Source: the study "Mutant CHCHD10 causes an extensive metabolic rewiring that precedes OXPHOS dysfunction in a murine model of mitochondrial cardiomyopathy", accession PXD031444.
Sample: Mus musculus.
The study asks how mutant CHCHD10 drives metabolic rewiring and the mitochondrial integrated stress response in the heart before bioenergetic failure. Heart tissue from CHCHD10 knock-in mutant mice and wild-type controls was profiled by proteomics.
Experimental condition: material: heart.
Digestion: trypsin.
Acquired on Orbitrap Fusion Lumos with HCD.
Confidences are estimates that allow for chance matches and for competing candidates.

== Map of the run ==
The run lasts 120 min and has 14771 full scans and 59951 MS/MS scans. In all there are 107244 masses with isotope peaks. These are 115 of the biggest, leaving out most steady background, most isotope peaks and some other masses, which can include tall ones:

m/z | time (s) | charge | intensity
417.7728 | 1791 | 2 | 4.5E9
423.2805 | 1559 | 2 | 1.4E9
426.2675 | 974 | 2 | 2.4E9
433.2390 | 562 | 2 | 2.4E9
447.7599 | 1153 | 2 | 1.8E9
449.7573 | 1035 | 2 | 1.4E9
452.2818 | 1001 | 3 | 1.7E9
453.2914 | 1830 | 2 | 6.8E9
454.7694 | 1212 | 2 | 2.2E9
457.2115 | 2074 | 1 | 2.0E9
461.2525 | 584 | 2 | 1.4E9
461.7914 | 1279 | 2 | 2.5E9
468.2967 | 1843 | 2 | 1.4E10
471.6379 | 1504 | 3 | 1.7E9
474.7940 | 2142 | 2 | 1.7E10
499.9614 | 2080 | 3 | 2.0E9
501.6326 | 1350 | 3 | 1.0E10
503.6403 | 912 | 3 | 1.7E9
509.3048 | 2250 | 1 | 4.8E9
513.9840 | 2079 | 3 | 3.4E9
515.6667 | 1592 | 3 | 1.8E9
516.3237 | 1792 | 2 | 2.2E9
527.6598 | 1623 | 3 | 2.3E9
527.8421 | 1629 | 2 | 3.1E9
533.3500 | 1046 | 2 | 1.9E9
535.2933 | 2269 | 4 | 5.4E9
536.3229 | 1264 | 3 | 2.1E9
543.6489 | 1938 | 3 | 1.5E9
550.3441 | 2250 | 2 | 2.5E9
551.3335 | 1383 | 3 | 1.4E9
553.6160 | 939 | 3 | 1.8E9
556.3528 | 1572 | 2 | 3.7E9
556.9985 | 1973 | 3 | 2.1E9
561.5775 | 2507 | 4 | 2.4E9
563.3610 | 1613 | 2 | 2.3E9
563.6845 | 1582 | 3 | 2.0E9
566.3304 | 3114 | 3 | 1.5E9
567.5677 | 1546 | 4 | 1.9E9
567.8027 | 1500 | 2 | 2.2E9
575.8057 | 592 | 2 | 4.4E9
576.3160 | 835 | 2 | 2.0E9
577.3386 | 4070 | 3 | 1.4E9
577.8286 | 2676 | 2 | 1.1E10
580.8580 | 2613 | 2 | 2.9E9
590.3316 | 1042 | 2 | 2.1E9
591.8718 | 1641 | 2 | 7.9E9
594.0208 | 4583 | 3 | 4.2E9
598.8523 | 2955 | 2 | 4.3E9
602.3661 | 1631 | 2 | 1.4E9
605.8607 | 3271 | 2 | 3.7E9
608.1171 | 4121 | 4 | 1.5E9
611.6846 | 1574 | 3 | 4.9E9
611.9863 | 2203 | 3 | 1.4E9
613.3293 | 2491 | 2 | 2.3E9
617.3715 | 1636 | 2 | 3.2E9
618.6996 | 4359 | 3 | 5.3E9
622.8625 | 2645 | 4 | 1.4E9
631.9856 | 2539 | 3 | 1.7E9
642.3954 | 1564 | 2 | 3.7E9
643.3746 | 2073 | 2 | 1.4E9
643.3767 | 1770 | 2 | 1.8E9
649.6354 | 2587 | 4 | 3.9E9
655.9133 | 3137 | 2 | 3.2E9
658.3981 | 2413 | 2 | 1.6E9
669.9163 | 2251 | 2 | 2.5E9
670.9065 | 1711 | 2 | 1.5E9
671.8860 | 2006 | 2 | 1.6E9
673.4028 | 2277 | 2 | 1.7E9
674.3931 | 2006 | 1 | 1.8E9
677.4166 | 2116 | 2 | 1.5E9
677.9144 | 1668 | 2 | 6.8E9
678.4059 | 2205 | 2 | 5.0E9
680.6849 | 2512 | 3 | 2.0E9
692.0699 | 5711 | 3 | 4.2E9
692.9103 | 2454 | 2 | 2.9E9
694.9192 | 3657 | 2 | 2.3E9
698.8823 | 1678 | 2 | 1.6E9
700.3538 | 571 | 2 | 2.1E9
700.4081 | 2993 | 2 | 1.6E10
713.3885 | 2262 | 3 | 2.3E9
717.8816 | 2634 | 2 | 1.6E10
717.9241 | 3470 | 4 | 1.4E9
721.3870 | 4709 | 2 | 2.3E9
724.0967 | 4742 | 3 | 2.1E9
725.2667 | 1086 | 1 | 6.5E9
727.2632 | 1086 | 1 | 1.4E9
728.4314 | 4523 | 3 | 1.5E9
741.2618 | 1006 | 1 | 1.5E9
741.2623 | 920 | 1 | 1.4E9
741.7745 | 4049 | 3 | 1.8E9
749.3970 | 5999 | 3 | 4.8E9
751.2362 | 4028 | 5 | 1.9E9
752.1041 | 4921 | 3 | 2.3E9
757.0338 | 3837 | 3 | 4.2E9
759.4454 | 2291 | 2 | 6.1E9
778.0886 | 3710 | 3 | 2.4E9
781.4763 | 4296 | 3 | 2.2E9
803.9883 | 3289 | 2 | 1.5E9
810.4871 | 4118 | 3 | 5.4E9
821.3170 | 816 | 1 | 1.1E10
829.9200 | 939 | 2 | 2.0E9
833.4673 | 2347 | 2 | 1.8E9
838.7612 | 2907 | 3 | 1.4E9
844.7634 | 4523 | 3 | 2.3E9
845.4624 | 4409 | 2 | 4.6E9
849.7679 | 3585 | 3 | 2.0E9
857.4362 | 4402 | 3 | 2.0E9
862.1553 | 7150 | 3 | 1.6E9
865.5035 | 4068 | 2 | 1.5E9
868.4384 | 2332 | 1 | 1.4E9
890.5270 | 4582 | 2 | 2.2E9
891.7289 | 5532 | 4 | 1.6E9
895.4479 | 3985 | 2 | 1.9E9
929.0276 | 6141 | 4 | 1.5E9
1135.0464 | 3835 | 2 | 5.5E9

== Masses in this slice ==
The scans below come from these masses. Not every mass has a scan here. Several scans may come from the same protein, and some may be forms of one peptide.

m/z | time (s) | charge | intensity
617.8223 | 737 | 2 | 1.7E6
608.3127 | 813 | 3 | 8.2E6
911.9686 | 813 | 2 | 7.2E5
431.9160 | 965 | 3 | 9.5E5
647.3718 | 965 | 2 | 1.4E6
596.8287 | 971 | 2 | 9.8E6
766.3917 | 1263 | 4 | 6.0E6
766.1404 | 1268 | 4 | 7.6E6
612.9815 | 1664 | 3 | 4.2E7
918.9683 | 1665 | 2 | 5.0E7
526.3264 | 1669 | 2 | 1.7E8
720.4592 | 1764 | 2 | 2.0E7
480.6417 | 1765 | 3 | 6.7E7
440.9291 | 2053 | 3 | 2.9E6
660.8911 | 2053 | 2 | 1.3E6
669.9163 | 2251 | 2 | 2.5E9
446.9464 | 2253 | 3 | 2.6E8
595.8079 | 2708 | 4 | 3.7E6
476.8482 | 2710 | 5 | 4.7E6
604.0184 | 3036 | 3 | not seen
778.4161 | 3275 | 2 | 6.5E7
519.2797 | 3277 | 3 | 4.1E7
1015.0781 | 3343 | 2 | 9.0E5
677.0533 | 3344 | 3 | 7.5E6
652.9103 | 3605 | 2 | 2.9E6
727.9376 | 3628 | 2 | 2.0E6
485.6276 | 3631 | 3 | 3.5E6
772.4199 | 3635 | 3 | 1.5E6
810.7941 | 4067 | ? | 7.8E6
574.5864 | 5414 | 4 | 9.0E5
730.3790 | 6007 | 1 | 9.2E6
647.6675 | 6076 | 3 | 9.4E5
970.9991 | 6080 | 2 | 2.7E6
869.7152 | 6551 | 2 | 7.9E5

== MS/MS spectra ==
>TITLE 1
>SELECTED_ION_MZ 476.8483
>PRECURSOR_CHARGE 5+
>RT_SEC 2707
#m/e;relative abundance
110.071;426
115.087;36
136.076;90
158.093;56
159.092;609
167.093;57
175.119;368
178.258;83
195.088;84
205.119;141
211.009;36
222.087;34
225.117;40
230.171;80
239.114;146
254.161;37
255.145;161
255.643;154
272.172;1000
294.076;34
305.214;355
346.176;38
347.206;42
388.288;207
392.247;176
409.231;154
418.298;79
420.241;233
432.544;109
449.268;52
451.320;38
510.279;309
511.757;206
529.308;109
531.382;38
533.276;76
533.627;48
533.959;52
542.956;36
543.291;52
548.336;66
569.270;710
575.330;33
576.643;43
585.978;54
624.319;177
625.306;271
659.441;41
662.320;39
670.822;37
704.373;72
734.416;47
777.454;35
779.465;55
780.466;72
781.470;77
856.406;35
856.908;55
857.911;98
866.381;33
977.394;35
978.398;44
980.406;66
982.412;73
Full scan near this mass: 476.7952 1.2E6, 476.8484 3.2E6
Ions assigned:
y1 175.12
y2 272.17
y3 409.23
y3^2 205.12
y4 510.28
y4^2 255.64
y5 625.31
y6^2 529.31
b5^2 511.76
b6^2 569.27
b8^3 585.98
b9^3 624.32
y1-17 158.09
y2-18 254.16
y2-17 255.15
b2-17 575.33
b3-17 704.37
internal-TH 239.11
internal-K[+304.2071]D 548.34
internal-DWK[+304.2071] 734.42
immonium H 110.07
immonium W 159.09
whole tag 305.21
Assignment: [+304.2071]-MREWDDWK[+304.2071]DTHPR
Assignment confidence: almost certain, 99%
Source protein: Immunoglobulin-binding protein 1 (Igbp1, Q61249)

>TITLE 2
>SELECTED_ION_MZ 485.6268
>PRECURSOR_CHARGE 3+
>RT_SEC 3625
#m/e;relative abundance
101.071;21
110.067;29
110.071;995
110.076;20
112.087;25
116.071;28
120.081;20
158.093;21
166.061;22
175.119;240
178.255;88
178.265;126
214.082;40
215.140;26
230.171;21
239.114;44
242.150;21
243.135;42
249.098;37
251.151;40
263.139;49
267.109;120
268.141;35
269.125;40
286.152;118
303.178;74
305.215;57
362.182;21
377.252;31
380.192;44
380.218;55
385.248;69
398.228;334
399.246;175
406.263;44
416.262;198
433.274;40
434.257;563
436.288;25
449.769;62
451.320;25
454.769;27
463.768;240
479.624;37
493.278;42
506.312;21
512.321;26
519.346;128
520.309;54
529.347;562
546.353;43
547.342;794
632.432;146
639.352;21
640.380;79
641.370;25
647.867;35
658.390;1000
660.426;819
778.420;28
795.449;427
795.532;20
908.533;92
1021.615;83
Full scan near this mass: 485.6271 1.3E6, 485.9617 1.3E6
Ions assigned:
y1 175.12
y2 303.18
y3 416.26
y4 529.35
y5 658.39
y6 795.45
y6^2 398.23
y7 908.53
y7^2 454.77
y8 1021.62
b1 434.26
b2 547.34
b3 660.43
b4^2 399.25
b5^2 463.77
b6^2 520.31
y1-17 158.09
y2-17 286.15
y4-17 512.32
y5-18 640.38
y6-17 778.42
a1 406.26
a2 519.35
a3 632.43
p-18^3 479.62
internal-EI-28 215.14
internal-HE-28 239.11
internal-IQ 242.15
internal-EI 243.14
internal-HE-18 249.10
internal-LH 251.15
internal-HE 267.11
internal-LHE-18 362.18
internal-LHE 380.19
internal-LLHE 493.28
immonium Q 101.07
immonium H 110.07
immonium R-17 112.09
whole tag 305.22
Assignment: [+304.2071]-ELLHEIIQR
Assignment confidence: almost certain, 99%
Source protein: Tumor necrosis factor alpha-induced protein 8 (Tnfaip8, Q921Z5)

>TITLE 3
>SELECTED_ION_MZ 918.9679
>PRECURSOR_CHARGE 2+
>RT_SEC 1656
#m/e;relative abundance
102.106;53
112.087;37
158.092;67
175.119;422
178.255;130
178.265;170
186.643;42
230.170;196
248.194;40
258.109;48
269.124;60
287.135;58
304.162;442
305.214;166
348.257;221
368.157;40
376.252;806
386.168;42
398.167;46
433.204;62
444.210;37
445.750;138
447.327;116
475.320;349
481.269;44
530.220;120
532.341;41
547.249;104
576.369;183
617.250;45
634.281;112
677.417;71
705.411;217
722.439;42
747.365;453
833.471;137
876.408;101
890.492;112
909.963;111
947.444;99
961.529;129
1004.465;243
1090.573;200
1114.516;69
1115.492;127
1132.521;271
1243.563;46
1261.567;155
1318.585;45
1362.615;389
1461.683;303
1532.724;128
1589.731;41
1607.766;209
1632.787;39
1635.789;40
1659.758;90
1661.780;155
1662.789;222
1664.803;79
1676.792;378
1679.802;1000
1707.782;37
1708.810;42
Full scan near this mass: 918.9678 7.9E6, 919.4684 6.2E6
Ions assigned:
y1 175.12
y2 304.16
y3 433.20
y4 547.25
y5 634.28
y6 747.37
y7 876.41
y8 947.44
y9 1004.47
y10 1132.52
y11 1261.57
y12 1362.62
y13 1461.68
b1 376.25
b2 475.32
b3 576.37
b4 705.41
b5 833.47
b6 890.49
b7 961.53
b8 1090.57
y1-17 158.09
y2-17 287.14
y4-17 530.22
y5-17 617.25
y10-18 1114.52
y10-17 1115.49
y11-18 1243.56
a1 348.26
a2 447.33
a4 677.42
p-18^2 909.96
internal-EQ 258.11
internal-EQGA 386.17
internal-ELSN 444.21
immonium R-17 112.09
whole tag 305.21
Assignment: [+304.2071]-AVTEQGAELSNEER
Assignment confidence: almost certain, 99%
Source protein: 14-3-3 protein theta (Ywhaq, P68254)

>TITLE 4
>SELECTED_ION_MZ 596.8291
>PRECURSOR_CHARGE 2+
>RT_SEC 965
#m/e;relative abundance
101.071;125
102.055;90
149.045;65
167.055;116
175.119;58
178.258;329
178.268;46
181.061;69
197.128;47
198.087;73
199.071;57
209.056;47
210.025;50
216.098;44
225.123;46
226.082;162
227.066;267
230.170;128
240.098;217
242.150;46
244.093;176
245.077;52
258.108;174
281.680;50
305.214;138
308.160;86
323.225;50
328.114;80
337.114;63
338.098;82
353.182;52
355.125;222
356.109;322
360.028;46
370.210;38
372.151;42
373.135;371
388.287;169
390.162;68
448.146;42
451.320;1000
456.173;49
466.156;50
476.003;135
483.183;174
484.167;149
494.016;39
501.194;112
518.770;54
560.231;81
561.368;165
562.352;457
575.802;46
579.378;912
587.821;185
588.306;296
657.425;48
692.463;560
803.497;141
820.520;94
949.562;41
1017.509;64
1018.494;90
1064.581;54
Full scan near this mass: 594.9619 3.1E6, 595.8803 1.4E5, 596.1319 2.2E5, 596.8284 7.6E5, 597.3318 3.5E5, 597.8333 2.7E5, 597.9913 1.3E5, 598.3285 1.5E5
Ions assigned:
y1 451.32
y2 579.38
y3 692.46
y4 820.52
y5 949.56
y6 1064.58
b2 244.09
b3 373.14
b4 501.19
y2-18 561.37
y2-17 562.35
y4-17 803.50
b2-18 226.08
b2-17 227.07
b3-18 355.13
b3-17 356.11
b4-18 483.18
b4-17 484.17
a1 101.07
a2 216.10
p-18^2 587.82
internal-EQ-18 240.10
internal-QL 242.15
internal-DE 245.08
internal-EQ 258.11
internal-QLQ 370.21
immonium E 102.06
whole tag 305.21
Assignment: QDEQLQK[+304.2071]
Assignment confidence: almost certain, 99%
Source protein: Clathrin light chain A (Clta, O08585)

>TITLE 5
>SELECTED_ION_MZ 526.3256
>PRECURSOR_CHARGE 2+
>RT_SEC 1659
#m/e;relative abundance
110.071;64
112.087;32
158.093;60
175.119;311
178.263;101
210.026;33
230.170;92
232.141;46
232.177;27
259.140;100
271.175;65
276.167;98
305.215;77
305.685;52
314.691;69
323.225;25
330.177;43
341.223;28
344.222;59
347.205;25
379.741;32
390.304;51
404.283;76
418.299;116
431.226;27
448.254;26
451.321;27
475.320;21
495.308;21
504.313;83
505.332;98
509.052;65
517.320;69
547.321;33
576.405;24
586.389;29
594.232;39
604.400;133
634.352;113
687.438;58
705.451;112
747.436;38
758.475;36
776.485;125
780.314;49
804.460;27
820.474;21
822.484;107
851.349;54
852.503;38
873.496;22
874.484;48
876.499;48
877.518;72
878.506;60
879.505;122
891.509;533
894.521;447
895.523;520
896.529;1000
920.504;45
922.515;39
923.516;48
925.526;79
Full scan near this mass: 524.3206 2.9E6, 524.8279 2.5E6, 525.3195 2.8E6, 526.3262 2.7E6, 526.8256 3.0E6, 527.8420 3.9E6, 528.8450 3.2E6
Ions assigned:
y1 175.12
y2 276.17
y3 347.21
y4 448.25
y5 547.32
y6 634.35
b1 418.30
b2 505.33
b3 604.40
b4 705.45
b5 776.49
y1-17 158.09
y2-17 259.14
y3-17 330.18
y4-17 431.23
b3-18 586.39
b4-18 687.44
b5-18 758.48
a1 390.30
a3 576.41
p-18^2 517.32
immonium R-17 112.09
whole tag 305.22
Assignment: [+304.2071]-LSVTATR
Assignment confidence: almost certain, 99%
Source protein: Cytochrome b-c1 complex subunit 2, mitochondrial (Uqcrc2, Q9DB77) (or a close relative)

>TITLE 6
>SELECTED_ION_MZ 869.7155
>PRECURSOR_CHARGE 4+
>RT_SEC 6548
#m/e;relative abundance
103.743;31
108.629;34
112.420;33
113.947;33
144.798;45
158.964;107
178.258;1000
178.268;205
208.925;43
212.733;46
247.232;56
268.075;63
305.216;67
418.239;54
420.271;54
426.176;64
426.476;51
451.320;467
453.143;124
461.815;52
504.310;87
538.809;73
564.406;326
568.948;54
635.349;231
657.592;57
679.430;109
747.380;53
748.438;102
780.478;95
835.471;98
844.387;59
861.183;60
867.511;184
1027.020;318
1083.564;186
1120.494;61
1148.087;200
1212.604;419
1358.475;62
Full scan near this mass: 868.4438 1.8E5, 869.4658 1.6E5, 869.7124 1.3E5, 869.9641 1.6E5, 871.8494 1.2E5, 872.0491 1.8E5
Ions assigned:
y1 451.32
y2 564.41
y3 679.43
y4 780.48
y5 867.51
b3 504.31
b4 635.35
b5 748.44
b6 835.47
b16^2 1027.02
b17^2 1083.56
b18^2 1148.09
b19^2 1212.60
whole tag 305.22
Assignment: [+304.2071]-AAGMLSQLDLFSRNEDLEEIASTDLK[+304.2071] via the M+1 peak
Assignment confidence: almost certain, 99%
Source protein: Immunoglobulin-binding protein 1 (Igbp1, Q61249)

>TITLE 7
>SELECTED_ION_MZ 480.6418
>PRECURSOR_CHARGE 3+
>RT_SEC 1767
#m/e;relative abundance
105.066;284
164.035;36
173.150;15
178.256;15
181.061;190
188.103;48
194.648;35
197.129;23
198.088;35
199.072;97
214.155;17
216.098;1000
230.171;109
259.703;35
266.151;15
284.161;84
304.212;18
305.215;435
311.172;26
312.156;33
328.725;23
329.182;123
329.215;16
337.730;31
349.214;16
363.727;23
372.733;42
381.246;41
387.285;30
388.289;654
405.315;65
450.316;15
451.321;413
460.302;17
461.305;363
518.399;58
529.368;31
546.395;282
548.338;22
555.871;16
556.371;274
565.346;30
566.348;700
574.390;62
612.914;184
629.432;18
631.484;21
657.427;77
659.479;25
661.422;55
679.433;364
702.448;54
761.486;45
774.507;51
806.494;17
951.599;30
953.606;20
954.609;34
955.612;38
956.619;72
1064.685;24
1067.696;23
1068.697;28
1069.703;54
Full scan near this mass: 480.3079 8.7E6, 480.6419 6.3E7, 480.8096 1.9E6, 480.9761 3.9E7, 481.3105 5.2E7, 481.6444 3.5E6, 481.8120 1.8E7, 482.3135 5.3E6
Ions assigned:
y1 451.32
y2 566.35
y3 679.43
y4^2 556.37
y5^2 612.91
b2 216.10
b3 329.18
b4 761.49
b4^2 381.25
y2-18 548.34
y3-18 661.42
b2-18 198.09
b2-17 199.07
b3-18 311.17
b3-17 312.16
b4-17^2 372.73
a2 188.10
internal-LK[+304.2071]-28 518.40
internal-LK[+304.2071] 546.40
internal-LK[+304.2071]I 659.48
internal-LK[+304.2071]ID 774.51
whole tag 305.22
Assignment: SQLK[+304.2071]IDK[+304.2071]
Assignment confidence: almost certain, 99%
Source protein: Cytochrome b-c1 complex subunit 2, mitochondrial (Uqcrc2, Q9DB77)

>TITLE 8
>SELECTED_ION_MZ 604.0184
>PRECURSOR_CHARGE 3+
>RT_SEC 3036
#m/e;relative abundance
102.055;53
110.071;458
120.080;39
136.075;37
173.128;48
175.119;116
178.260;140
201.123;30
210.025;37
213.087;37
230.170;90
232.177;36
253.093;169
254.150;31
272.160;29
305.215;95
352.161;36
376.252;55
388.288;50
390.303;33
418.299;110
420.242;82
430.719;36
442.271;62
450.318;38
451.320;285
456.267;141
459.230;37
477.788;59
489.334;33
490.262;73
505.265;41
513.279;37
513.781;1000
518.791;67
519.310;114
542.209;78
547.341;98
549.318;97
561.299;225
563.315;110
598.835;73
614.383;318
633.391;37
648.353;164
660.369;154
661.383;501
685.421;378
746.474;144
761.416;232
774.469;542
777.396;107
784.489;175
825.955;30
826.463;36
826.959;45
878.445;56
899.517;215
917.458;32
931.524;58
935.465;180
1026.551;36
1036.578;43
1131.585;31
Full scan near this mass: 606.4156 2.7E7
Ions assigned:
y1 451.32
y2 614.38
y3 685.42
y4 784.49
y5 899.52
y6 1036.58
y6^2 518.79
b1 418.30
b2 547.34
b3 661.38
b4 774.47
b5^2 456.27
b6 1026.55
b6^2 513.78
b7^2 563.32
b8^2 598.84
b6-17^2 505.27
a1 390.30
a3 633.39
a4 746.47
internal-HD 253.09
internal-HDV 352.16
immonium E 102.06
immonium H 110.07
immonium Y 136.08
whole tag 305.22
Assignment: [+304.2071]-IENLHDVAYK[+304.2071]
Assignment confidence: almost certain, 99%
Source protein: Cytochrome b-c1 complex subunit 2, mitochondrial (Uqcrc2, Q9DB77)

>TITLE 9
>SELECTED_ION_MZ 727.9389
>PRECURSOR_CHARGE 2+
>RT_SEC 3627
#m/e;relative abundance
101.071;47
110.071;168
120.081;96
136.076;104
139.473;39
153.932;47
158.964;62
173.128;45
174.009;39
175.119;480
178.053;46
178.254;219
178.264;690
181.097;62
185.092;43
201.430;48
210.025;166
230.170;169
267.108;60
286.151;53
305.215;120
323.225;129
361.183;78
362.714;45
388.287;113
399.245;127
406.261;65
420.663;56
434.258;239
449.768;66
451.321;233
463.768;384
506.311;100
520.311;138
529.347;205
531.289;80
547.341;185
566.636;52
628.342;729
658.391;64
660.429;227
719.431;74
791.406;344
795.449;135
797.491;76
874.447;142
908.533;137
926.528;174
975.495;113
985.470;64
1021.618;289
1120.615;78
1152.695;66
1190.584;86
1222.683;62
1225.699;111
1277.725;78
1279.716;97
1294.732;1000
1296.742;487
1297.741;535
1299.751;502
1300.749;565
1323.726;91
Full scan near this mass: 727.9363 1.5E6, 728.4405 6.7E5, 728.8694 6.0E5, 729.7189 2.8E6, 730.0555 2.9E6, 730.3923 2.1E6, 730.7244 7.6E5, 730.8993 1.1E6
Same neutral mass as scan 2, at another charge and at about the same time. Shared peaks include scan 2's b5^2, b6^2, y1, y4, y5, y6, y7 and y8.
Ions assigned:
y1 175.12
y4 529.35
y5 658.39
y6 795.45
y7 908.53
y8 1021.62
b1 434.26
b2 547.34
b3 660.43
b4 797.49
b4^2 399.25
b5 926.53
b5^2 463.77
b6^2 520.31
b7 1152.70
y2-17 286.15
a1 406.26
p-17^2 719.43
immonium Q 101.07
immonium H 110.07
whole tag 305.22
Assignment: [+304.2071]-ELLHEIIQR
Assignment confidence: almost certain, 99%
Source protein: Tumor necrosis factor alpha-induced protein 8 (Tnfaip8, Q921Z5)

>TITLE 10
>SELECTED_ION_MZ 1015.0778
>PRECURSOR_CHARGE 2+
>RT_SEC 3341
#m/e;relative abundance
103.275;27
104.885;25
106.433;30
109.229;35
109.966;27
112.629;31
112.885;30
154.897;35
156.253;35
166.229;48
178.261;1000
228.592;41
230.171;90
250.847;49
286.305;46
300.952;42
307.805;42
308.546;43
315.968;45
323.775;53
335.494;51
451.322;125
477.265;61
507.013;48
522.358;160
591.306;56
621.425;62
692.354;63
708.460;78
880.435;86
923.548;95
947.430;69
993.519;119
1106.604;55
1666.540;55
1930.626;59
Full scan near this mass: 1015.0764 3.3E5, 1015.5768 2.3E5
Ions assigned:
y1 451.32
y2 522.36
y3 621.43
y4 708.46
y6 923.55
b2 477.27
b3 591.31
b4 692.35
b6 880.44
b7 993.52
b8 1106.60
Assignment: [+304.2071]-GN[+0.9840]NTTSLLSQSVAK[+304.2071]
Assignment confidence: highly likely, 95%
Source protein: Cytochrome b-c1 complex subunit 2, mitochondrial (Uqcrc2, Q9DB77)

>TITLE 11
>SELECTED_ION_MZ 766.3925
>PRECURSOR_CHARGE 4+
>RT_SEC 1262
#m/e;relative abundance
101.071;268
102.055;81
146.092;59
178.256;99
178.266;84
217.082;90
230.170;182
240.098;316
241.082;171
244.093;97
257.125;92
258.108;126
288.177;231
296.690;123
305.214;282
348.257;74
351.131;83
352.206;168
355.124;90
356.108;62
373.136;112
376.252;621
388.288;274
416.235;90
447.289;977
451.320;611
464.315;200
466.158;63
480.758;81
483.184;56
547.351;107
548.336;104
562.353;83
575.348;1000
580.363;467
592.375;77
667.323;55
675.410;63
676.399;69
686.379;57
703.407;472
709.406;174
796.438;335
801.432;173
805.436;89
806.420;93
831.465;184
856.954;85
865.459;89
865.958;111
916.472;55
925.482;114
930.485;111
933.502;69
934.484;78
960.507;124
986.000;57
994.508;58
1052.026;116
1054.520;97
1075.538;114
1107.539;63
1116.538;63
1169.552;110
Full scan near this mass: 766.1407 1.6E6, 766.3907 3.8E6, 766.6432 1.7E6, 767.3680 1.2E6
Ions assigned:
y1 451.32
y2 580.36
y3 709.41
y4 796.44
y5 925.48
y6 1054.52
y7 1169.55
y8^2 801.43
y9^2 865.46
b1 376.25
b2 447.29
b3 575.35
b4 703.41
b5 831.47
b6 960.51
b7 1075.54
y2-18 562.35
y9-17^2 856.95
y13-17^2 1107.54
b4-17 686.38
a1 348.26
a3 547.35
a4 675.41
internal-ES 217.08
internal-QE-18 240.10
internal-DQ 244.09
internal-QQ 257.13
internal-QE 258.11
internal-QED-18 355.12
internal-QED 373.14
internal-K[+304.2071]D 548.34
internal-QK[+304.2071]D 676.40
internal-EQK[+304.2071]D 805.44
internal-K[+304.2071]DEE 806.42
immonium Q 101.07
immonium E 102.06
whole tag 305.21
y9^2 isotope 865.96
Assignment: [+304.2071]-AAQQQEDQEQK[+304.2071]DEESEEK[+304.2071] via the M+1 peak
Assignment confidence: more likely than not, 80%
Source protein: Immunoglobulin-binding protein 1 (Igbp1, Q61249), if the peptide is right

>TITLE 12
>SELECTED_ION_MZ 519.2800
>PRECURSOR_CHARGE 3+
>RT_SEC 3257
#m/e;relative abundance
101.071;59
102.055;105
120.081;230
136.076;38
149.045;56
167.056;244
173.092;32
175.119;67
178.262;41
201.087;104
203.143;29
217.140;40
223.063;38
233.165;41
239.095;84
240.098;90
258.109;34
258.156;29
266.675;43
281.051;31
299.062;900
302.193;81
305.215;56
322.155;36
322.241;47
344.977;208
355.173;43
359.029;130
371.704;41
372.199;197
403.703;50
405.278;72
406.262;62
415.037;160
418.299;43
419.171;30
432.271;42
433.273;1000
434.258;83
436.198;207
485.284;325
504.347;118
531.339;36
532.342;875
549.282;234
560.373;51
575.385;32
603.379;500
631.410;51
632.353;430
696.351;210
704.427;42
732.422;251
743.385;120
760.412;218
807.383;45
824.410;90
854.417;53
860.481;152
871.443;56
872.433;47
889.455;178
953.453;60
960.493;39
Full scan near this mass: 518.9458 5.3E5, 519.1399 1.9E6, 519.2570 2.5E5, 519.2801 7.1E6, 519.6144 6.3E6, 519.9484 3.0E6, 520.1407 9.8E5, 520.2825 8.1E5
Ions assigned:
y1 175.12
y2 322.16
y3 436.20
y4 549.28
y5 696.35
y6 824.41
y7 953.45
b1 433.27
b2 532.34
b3 603.38
b4 732.42
b5 860.48
y2-64 258.16
y3-64 372.20
y3-17 419.17
y4-64 485.28
y5-64 632.35
y6-64 760.41
y6-17 807.38
y7-64 889.46
y8-64 960.49
a1 405.28
a2 504.35
a3 575.39
a4 704.43
internal-AE-28 173.09
internal-AE 201.09
internal-EQ-18 240.10
internal-EQ 258.11
immonium Q 101.07
immonium E 102.06
immonium F 120.08
whole tag 305.22
Assignment: [+304.2071]-QVAEQFLNM[+15.9949]R
Assignment confidence: almost certain, 99%
Source protein: Cytochrome b-c1 complex subunit 2, mitochondrial (Uqcrc2, Q9DB77)

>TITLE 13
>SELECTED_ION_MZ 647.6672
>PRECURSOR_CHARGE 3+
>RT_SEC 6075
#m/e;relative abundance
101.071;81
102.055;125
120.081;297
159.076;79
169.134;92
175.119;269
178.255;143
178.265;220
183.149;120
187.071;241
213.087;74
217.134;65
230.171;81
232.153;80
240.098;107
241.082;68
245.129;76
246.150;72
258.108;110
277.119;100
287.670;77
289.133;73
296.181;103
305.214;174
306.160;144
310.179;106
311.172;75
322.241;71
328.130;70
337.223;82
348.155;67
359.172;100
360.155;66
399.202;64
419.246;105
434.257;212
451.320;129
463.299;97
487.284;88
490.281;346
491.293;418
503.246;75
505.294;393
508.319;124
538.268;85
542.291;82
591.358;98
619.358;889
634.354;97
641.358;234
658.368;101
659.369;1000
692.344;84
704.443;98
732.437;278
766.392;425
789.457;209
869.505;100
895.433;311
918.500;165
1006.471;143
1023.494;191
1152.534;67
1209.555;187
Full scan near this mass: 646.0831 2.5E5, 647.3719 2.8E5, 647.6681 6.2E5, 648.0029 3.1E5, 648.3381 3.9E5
Ions assigned:
y1 175.12
y2 306.16
y3 419.25
y4 490.28
y6 766.39
y7 895.43
y8 1023.49
y9 1152.53
y10 1209.56
b1 491.29
b2 619.36
b3 732.44
b4 789.46
b5 918.50
y2-17 289.13
y8-17 1006.47
y8-18^2 503.25
a1 463.30
a2 591.36
a3 704.44
internal-GE-28 159.08
internal-GE 187.07
internal-EQ-18 240.10
internal-EQ 258.11
internal-EF 277.12
internal-FEA 348.16
immonium Q 101.07
immonium E 102.06
immonium F 120.08
whole tag 305.21
Assignment: [+304.2071]-WQIGEQEFEALMR
Assignment confidence: almost certain, 99%
Source protein: Alpha-adducin (Add1, Q9QYC0)

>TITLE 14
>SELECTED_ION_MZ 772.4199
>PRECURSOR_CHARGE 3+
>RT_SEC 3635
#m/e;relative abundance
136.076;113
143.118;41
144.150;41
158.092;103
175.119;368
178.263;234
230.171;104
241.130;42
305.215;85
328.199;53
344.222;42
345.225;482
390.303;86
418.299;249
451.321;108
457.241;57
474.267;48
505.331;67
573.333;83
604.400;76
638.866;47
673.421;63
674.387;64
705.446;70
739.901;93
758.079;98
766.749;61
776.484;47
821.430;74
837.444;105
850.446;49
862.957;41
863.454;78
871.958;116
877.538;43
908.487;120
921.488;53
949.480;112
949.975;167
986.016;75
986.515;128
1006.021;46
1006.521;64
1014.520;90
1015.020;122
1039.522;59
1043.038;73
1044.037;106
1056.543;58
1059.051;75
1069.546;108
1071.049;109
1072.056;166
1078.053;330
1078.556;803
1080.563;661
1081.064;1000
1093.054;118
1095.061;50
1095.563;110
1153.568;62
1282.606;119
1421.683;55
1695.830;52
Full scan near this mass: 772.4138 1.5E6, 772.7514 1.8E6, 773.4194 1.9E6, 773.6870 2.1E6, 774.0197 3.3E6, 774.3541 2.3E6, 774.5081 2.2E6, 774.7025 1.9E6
Against scan 5, the neutral mass is about 1263.60 Da heavier. Recurring here: that scan's b1, b2, b3, b4, b5 and y1.
Ions assigned:
y1 175.12
y3 345.23
y4 474.27
y5 573.33
y6 674.39
y7 837.44
y8 908.49
y9 1039.52
y10 1153.57
y11 1282.61
y17^2 949.48
b1 418.30
b2 505.33
b3 604.40
b4 705.45
b5 776.48
b6 877.54
b9^2 638.87
b11^2 739.90
b12^2 821.43
b13^2 871.96
b14^2 921.49
b15^2 986.02
b16^2 1014.52
b17^2 1071.05
y1-17 158.09
y3-17 328.20
y4-17 457.24
y12-17 1421.68
b13-18^2 862.96
b13-17^2 863.45
b16-17^2 1006.02
a1 390.30
p-17^3 766.75
immonium Y 136.08
whole tag 305.22
y17^2 isotope 949.98
b15^2 isotope 986.52
b16-17^2 isotope 1006.52
b16^2 isotope 1015.02
Assignment: [+304.2071]-LSVTATRENMAYTVEGIR
Assignment confidence: almost certain, 99%
Source protein: Cytochrome b-c1 complex subunit 2, mitochondrial (Uqcrc2, Q9DB77)

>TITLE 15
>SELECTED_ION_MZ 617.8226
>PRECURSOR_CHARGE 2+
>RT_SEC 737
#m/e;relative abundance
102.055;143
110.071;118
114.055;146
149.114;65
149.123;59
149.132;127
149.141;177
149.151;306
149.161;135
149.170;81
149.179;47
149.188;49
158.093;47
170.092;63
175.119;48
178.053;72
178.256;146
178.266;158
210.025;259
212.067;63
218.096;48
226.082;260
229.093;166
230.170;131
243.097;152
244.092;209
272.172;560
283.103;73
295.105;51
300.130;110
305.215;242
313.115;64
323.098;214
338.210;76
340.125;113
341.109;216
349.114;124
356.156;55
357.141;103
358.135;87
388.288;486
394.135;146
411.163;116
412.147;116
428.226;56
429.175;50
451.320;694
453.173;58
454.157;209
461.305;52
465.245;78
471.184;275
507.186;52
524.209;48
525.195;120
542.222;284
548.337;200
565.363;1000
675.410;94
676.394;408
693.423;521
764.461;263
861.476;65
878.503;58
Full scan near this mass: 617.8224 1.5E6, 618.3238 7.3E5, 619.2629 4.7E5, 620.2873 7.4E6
Ions assigned:
y1 451.32
y2 565.36
y3 693.42
y4 764.46
y5 878.50
b1 114.06
b2 243.10
b3 357.14
b4 471.18
b5 542.22
y2-17 548.34
y3-18 675.41
y3-17 676.39
y5-17 861.48
b4-18 453.17
b4-17 454.16
b5-18 524.21
b5-17 525.20
internal-EN-18 226.08
internal-NN 229.09
internal-EN 244.09
internal-NNA 300.13
internal-ENN-18 340.13
internal-ENN 358.14
internal-ENNA 429.18
immonium E 102.06
whole tag 305.22
Assignment: [+42.0106]-AENNAQNK[+304.2071]
Assignment confidence: almost certain, 99%
Source protein: Motile sperm domain-containing protein 2 (Mospd2, Q9CWP6)

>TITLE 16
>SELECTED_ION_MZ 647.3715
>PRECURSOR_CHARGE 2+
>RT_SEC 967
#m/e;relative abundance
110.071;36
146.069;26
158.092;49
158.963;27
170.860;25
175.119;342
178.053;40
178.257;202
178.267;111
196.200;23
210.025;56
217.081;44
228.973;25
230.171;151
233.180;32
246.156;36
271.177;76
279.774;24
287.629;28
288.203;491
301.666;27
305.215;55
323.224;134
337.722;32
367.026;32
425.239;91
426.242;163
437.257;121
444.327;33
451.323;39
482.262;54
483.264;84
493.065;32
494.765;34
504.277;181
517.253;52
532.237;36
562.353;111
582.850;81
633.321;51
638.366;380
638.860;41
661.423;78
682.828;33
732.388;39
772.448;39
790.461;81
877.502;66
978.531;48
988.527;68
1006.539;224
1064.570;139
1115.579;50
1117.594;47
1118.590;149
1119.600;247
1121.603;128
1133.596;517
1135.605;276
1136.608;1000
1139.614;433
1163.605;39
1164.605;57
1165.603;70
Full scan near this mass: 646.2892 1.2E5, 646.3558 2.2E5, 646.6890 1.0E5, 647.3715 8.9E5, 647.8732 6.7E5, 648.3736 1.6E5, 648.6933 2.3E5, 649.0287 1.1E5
Ions assigned:
y1 175.12
y2 288.20
y4 504.28
y5 633.32
y6 732.39
y7^2 582.85
b2 562.35
b3 661.42
b4 790.46
b5 877.50
b6 1006.54
y1-17 158.09
y2-17 271.18
b4-18 772.45
b6-18 988.53
b6-18^2 494.77
p-18^2 638.37
p-17^2 638.86
whole tag 305.22
Assignment: EK[+304.2071]VESELR
Assignment confidence: almost certain, 99%
Source protein: 14-3-3 protein theta (Ywhaq, P68254)

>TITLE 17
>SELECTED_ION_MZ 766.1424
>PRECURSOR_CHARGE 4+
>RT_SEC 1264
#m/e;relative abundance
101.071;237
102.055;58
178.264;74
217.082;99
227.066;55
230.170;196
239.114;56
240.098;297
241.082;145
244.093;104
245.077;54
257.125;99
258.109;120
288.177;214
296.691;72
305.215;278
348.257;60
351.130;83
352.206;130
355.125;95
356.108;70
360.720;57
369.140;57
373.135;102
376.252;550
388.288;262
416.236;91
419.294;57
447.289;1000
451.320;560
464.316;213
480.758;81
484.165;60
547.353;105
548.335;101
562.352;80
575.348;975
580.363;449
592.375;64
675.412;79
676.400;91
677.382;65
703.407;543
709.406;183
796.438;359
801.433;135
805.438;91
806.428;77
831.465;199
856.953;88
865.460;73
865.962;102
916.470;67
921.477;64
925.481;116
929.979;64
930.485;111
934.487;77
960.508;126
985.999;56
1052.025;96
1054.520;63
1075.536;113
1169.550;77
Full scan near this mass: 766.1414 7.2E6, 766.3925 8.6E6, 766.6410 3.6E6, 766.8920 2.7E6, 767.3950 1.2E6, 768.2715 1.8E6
Ions assigned:
y1 451.32
y2 580.36
y3 709.41
y4 796.44
y5 925.48
y6 1054.52
y7 1169.55
y8^2 801.43
y9^2 865.46
y10^2 929.98
b1 376.25
b2 447.29
b3 575.35
b4 703.41
b5 831.47
b6 960.51
b7 1075.54
y2-18 562.35
y9-17^2 856.95
a1 348.26
a2 419.29
a3 547.35
a4 675.41
internal-ES 217.08
internal-ED-18 227.07
internal-QE-18 240.10
internal-DQ 244.09
internal-ED 245.08
internal-QQ 257.13
internal-QE 258.11
internal-QED-18 355.13
internal-QED 373.14
internal-K[+304.2071]D 548.34
internal-QK[+304.2071]D 676.40
internal-K[+304.2071]DE 677.38
internal-EQK[+304.2071]D 805.44
immonium Q 101.07
immonium E 102.06
whole tag 305.22
y9^2 isotope 865.96
y10^2 isotope 930.49
Assignment: [+304.2071]-AAQQQEDQEQK[+304.2071]DEESEEK[+304.2071]
Assignment confidence: almost certain, 99%
Source protein: Immunoglobulin-binding protein 1 (Igbp1, Q61249)

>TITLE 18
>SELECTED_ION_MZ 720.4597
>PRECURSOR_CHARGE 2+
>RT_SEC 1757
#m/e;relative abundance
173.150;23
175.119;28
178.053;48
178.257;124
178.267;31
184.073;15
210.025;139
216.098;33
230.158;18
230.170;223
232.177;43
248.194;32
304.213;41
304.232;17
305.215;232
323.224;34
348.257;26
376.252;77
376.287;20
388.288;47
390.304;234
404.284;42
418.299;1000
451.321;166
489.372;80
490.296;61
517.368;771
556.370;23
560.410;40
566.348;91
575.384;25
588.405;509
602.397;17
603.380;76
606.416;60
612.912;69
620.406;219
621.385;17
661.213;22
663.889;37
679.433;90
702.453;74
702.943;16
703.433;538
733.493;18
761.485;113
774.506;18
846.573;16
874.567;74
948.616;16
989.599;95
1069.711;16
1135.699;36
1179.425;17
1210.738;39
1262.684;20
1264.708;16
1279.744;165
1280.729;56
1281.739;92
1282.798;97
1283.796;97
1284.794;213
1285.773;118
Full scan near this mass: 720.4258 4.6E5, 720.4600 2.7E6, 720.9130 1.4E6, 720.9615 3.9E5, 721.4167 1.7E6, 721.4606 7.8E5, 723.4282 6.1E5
The same neutral mass as scan 7, at another charge and at about the same time. Recurring here: scan 7's b2, b4, y1, y2, y3, y4^2 and y5^2.
Ions assigned:
y1 451.32
y2 566.35
y3 679.43
y4^2 556.37
y5^2 612.91
b2 216.10
b4 761.49
b5 874.57
b6 989.60
a4 733.49
a5 846.57
whole tag 305.22
Assignment: SQLK[+304.2071]IDK[+304.2071]
Assignment confidence: more likely than not, 75%
Source protein: Cytochrome b-c1 complex subunit 2, mitochondrial (Uqcrc2, Q9DB77), if the peptide is right

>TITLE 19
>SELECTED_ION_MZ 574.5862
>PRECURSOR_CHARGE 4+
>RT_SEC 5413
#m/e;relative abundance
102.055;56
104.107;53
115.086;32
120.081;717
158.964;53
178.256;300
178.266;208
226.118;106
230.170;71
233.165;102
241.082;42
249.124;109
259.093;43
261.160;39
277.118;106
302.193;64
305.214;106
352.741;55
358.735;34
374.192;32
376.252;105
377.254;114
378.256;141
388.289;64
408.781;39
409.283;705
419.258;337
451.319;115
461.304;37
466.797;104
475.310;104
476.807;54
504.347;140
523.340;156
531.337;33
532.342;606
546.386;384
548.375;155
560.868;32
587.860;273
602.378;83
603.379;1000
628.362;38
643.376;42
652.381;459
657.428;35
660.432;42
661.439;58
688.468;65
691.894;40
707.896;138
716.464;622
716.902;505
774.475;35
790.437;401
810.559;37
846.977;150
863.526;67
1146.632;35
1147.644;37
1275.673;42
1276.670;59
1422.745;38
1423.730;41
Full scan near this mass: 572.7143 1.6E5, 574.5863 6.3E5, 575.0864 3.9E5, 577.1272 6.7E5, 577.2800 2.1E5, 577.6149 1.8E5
Ions assigned:
y1 451.32
y2 548.38
y3^2 352.74
y4^2 409.28
y5^2 466.80
y6^2 523.34
y7^2 587.86
y8^2 652.38
y9^2 716.90
y10^2 790.44
y11^2 846.98
b1 419.26
b2 532.34
b3 603.38
b4 716.46
b5 863.53
y8-18^2 643.38
y9-18^2 707.90
a2 504.35
a4 688.47
internal-LF-28 233.17
internal-EE-18 241.08
internal-FE-28 249.12
internal-EE 259.09
internal-LF 261.16
internal-FE 277.12
immonium E 102.06
immonium F 120.08
whole tag 305.21
Assignment: [+304.2071]-NLALFEEELDIRPK[+304.2071]
Assignment confidence: almost certain, 99%
Source protein: Solute carrier family 12 member 4 (Slc12a4, Q9JIS8)

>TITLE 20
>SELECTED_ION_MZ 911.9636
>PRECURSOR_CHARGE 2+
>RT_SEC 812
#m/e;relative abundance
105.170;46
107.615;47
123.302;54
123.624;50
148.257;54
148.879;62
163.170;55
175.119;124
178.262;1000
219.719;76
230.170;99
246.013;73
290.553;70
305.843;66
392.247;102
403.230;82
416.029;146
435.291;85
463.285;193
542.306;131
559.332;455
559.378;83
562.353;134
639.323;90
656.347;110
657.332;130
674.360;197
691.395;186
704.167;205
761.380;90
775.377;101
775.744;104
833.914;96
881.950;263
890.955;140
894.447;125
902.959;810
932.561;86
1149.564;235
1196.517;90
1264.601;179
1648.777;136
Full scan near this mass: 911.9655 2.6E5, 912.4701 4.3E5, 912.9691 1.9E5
Ions assigned:
y1 175.12
y4 559.33
y5 674.36
b1 392.25
b2 463.29
b3 562.35
b4 691.40
b9 1149.56
b10 1264.60
b12^2 775.38
y4-17 542.31
y5-18 656.35
y5-17 657.33
a2 435.29
p-18^2 902.96
Assignment: [+304.2071]-SAVESGQADDERVR
Assignment confidence: almost certain, 99%
Source protein: Immunoglobulin-binding protein 1 (Igbp1, Q61249) (or a close relative)

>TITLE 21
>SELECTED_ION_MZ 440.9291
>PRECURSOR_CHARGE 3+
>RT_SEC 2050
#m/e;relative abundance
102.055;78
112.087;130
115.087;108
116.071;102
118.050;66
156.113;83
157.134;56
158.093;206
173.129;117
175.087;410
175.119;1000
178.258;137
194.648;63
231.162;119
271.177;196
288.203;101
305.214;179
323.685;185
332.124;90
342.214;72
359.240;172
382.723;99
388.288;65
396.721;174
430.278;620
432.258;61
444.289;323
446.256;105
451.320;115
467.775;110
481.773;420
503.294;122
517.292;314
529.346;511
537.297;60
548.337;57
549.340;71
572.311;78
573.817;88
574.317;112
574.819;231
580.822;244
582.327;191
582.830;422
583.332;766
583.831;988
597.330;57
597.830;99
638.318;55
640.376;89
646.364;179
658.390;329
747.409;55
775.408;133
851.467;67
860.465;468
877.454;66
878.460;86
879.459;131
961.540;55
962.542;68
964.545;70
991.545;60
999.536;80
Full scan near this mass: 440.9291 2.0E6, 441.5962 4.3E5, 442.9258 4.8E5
Ions assigned:
y1 175.12
y2 288.20
y3 359.24
y4 430.28
y5 529.35
y6 658.39
y7 860.47
b1^2 231.16
b3^2 396.72
b4^2 446.26
b5 962.54
b5^2 481.77
b6^2 517.29
y1-17 158.09
y2-17 271.18
y3-17 342.21
y6-18 640.38
b2-17 646.36
b2-17^2 323.69
b3-17 775.41
internal-W[+15.9949]E 332.12
immonium E 102.06
immonium R-17 112.09
whole tag 305.21
Assignment: [+304.2071]-RW[+15.9949]EVAALR
Assignment confidence: highly likely, 90%
Source protein: Cytochrome b-c1 complex subunit 2, mitochondrial (Uqcrc2, Q9DB77)

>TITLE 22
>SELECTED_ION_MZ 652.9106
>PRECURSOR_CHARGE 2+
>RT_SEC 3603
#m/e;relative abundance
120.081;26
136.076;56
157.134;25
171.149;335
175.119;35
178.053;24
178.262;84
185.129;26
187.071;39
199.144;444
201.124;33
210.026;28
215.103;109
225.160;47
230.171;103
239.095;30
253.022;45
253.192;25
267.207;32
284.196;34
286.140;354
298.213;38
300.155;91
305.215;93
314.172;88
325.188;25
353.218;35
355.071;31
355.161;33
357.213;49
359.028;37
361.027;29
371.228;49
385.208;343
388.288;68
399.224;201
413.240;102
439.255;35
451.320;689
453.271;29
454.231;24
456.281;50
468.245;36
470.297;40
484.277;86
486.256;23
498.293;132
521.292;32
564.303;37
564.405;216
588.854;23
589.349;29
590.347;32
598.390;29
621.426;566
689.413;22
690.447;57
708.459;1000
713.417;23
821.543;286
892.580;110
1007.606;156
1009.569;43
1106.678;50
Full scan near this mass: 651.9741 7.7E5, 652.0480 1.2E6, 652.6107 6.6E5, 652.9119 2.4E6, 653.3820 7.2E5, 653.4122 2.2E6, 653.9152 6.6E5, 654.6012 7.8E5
Ions assigned:
y1 451.32
y2 564.41
y3 621.43
y4 708.46
y5 821.54
y6 892.58
y7 1007.61
y8 1106.68
b2 199.14
b3 298.21
b4 413.24
b5 484.28
y4-18 690.45
a2 171.15
a5 456.28
internal-AL-28 157.13
internal-AL 185.13
internal-DA 187.07
internal-LS 201.12
internal-VD 215.10
internal-VDA 286.14
internal-DAL 300.16
internal-VVD 314.17
internal-LSGL 371.23
internal-VVDA 385.21
internal-VDAL 399.22
whole tag 305.22
Assignment: VVVDALSGLK[+304.2071]
Assignment confidence: almost certain, 99%
Source protein: Creatine kinase U-type, mitochondrial (Ckmt1, P30275)

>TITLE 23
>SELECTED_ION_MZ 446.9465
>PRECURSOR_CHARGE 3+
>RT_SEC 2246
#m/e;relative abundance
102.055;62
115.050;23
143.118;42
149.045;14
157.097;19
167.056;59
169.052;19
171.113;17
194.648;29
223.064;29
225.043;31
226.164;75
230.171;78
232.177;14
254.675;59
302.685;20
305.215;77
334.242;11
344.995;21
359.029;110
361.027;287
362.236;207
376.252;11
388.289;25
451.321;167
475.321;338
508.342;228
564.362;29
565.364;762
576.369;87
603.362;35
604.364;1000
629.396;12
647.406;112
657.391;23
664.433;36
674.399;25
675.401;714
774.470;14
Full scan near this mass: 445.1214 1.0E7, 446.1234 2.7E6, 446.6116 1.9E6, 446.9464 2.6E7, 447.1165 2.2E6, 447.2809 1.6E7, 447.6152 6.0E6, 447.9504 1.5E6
Ions assigned:
y1 451.32
y1^2 226.16
y2 508.34
y2^2 254.68
y3 565.36
y4 664.43
b1 362.24
b2 475.32
b3 604.36
b4 675.40
b5 774.47
y4-17 647.41
b4-18 657.39
a1 334.24
a3 576.37
internal-GG 115.05
internal-AV-28 143.12
internal-VG 157.10
internal-AV 171.11
immonium E 102.06
whole tag 305.22
Assignment: [+304.2071]-GIEAVGGK[+304.2071]
Assignment confidence: almost certain, 99%
Source protein: Cytochrome b-c1 complex subunit 2, mitochondrial (Uqcrc2, Q9DB77)

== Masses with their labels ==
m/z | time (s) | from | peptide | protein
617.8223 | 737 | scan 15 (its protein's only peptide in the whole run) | [+42.0106]-AENNAQNK[+304.2071] | Mospd2 (rests on one peptide)
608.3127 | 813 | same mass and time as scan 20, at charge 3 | [+304.2071]-SAVESGQADDERVR | Igbp1 (or a close relative)
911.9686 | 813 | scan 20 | [+304.2071]-SAVESGQADDERVR | Igbp1 (or a close relative)
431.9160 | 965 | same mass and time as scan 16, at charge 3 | EK[+304.2071]VESELR | Ywhaq
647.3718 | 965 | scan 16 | EK[+304.2071]VESELR | Ywhaq
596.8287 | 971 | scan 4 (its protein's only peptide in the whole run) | QDEQLQK[+304.2071] | Clta (rests on one peptide)
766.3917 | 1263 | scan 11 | [+304.2071]-AAQQQEDQEQK[+304.2071]DEESEEK[+304.2071] via the M+1 peak (uncertain) | Igbp1, if the peptide is right
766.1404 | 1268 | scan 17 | [+304.2071]-AAQQQEDQEQK[+304.2071]DEESEEK[+304.2071] | Igbp1
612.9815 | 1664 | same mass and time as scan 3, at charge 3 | [+304.2071]-AVTEQGAELSNEER | Ywhaq
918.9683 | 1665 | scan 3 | [+304.2071]-AVTEQGAELSNEER | Ywhaq
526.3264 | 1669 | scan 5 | [+304.2071]-LSVTATR | Uqcrc2 (or a close relative)
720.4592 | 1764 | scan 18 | SQLK[+304.2071]IDK[+304.2071] (uncertain) | Uqcrc2, if the peptide is right
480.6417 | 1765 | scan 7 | SQLK[+304.2071]IDK[+304.2071] | Uqcrc2
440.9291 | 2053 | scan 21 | [+304.2071]-RW[+15.9949]EVAALR | Uqcrc2
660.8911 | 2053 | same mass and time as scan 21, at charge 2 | [+304.2071]-RW[+15.9949]EVAALR | Uqcrc2
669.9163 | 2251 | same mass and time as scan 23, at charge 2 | [+304.2071]-GIEAVGGK[+304.2071] | Uqcrc2
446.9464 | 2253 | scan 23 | [+304.2071]-GIEAVGGK[+304.2071] | Uqcrc2
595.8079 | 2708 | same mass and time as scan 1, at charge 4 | [+304.2071]-MREWDDWK[+304.2071]DTHPR | Igbp1
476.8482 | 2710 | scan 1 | [+304.2071]-MREWDDWK[+304.2071]DTHPR | Igbp1
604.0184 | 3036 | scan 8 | [+304.2071]-IENLHDVAYK[+304.2071] | Uqcrc2
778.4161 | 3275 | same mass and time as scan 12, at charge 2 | [+304.2071]-QVAEQFLNM[+15.9949]R | Uqcrc2
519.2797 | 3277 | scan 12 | [+304.2071]-QVAEQFLNM[+15.9949]R | Uqcrc2
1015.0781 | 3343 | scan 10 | [+304.2071]-GN[+0.9840]NTTSLLSQSVAK[+304.2071] | Uqcrc2
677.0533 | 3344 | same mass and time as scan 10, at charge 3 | [+304.2071]-GN[+0.9840]NTTSLLSQSVAK[+304.2071] | Uqcrc2
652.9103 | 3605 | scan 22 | VVVDALSGLK[+304.2071] | Ckmt1
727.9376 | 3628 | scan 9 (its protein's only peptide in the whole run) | [+304.2071]-ELLHEIIQR | Tnfaip8 (rests on one peptide)
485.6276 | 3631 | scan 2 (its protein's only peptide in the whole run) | [+304.2071]-ELLHEIIQR | Tnfaip8 (rests on one peptide)
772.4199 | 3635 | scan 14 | [+304.2071]-LSVTATRENMAYTVEGIR | Uqcrc2
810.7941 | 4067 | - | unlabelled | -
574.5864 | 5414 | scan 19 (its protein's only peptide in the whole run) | [+304.2071]-NLALFEEELDIRPK[+304.2071] | Slc12a4 (rests on one peptide)
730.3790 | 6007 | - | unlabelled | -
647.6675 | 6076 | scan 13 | [+304.2071]-WQIGEQEFEALMR | Add1
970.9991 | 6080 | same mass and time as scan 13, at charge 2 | [+304.2071]-WQIGEQEFEALMR | Add1
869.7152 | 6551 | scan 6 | [+304.2071]-AAGMLSQLDLFSRNEDLEEIASTDLK[+304.2071] via the M+1 peak | Igbp1

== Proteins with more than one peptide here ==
- Scans 1, 6, 17 and 20: 4 peptides of Immunoglobulin-binding protein 1 (Igbp1, Q61249). These scans cover residues 53-78, 178-191, 297-314 and 319-331 of its 340 residues. 1 of the peptides could also come from a close relative. Scan 11 may belong here too.
- Scans 3 and 16: 2 peptides of 14-3-3 protein theta (Ywhaq, P68254). These scans cover residues 28-41 and 84-91 of its 245 residues.
- Scans 5, 7, 8, 10, 12, 14, 21 and 23: 8 peptides of Cytochrome b-c1 complex subunit 2, mitochondrial (Uqcrc2, Q9DB77). These scans cover residues 102-127, 148-162, 174-183, 232-241 and 302-315 of its 453 residues. 1 of the peptides could also come from a close relative. Scan 18 may belong here too.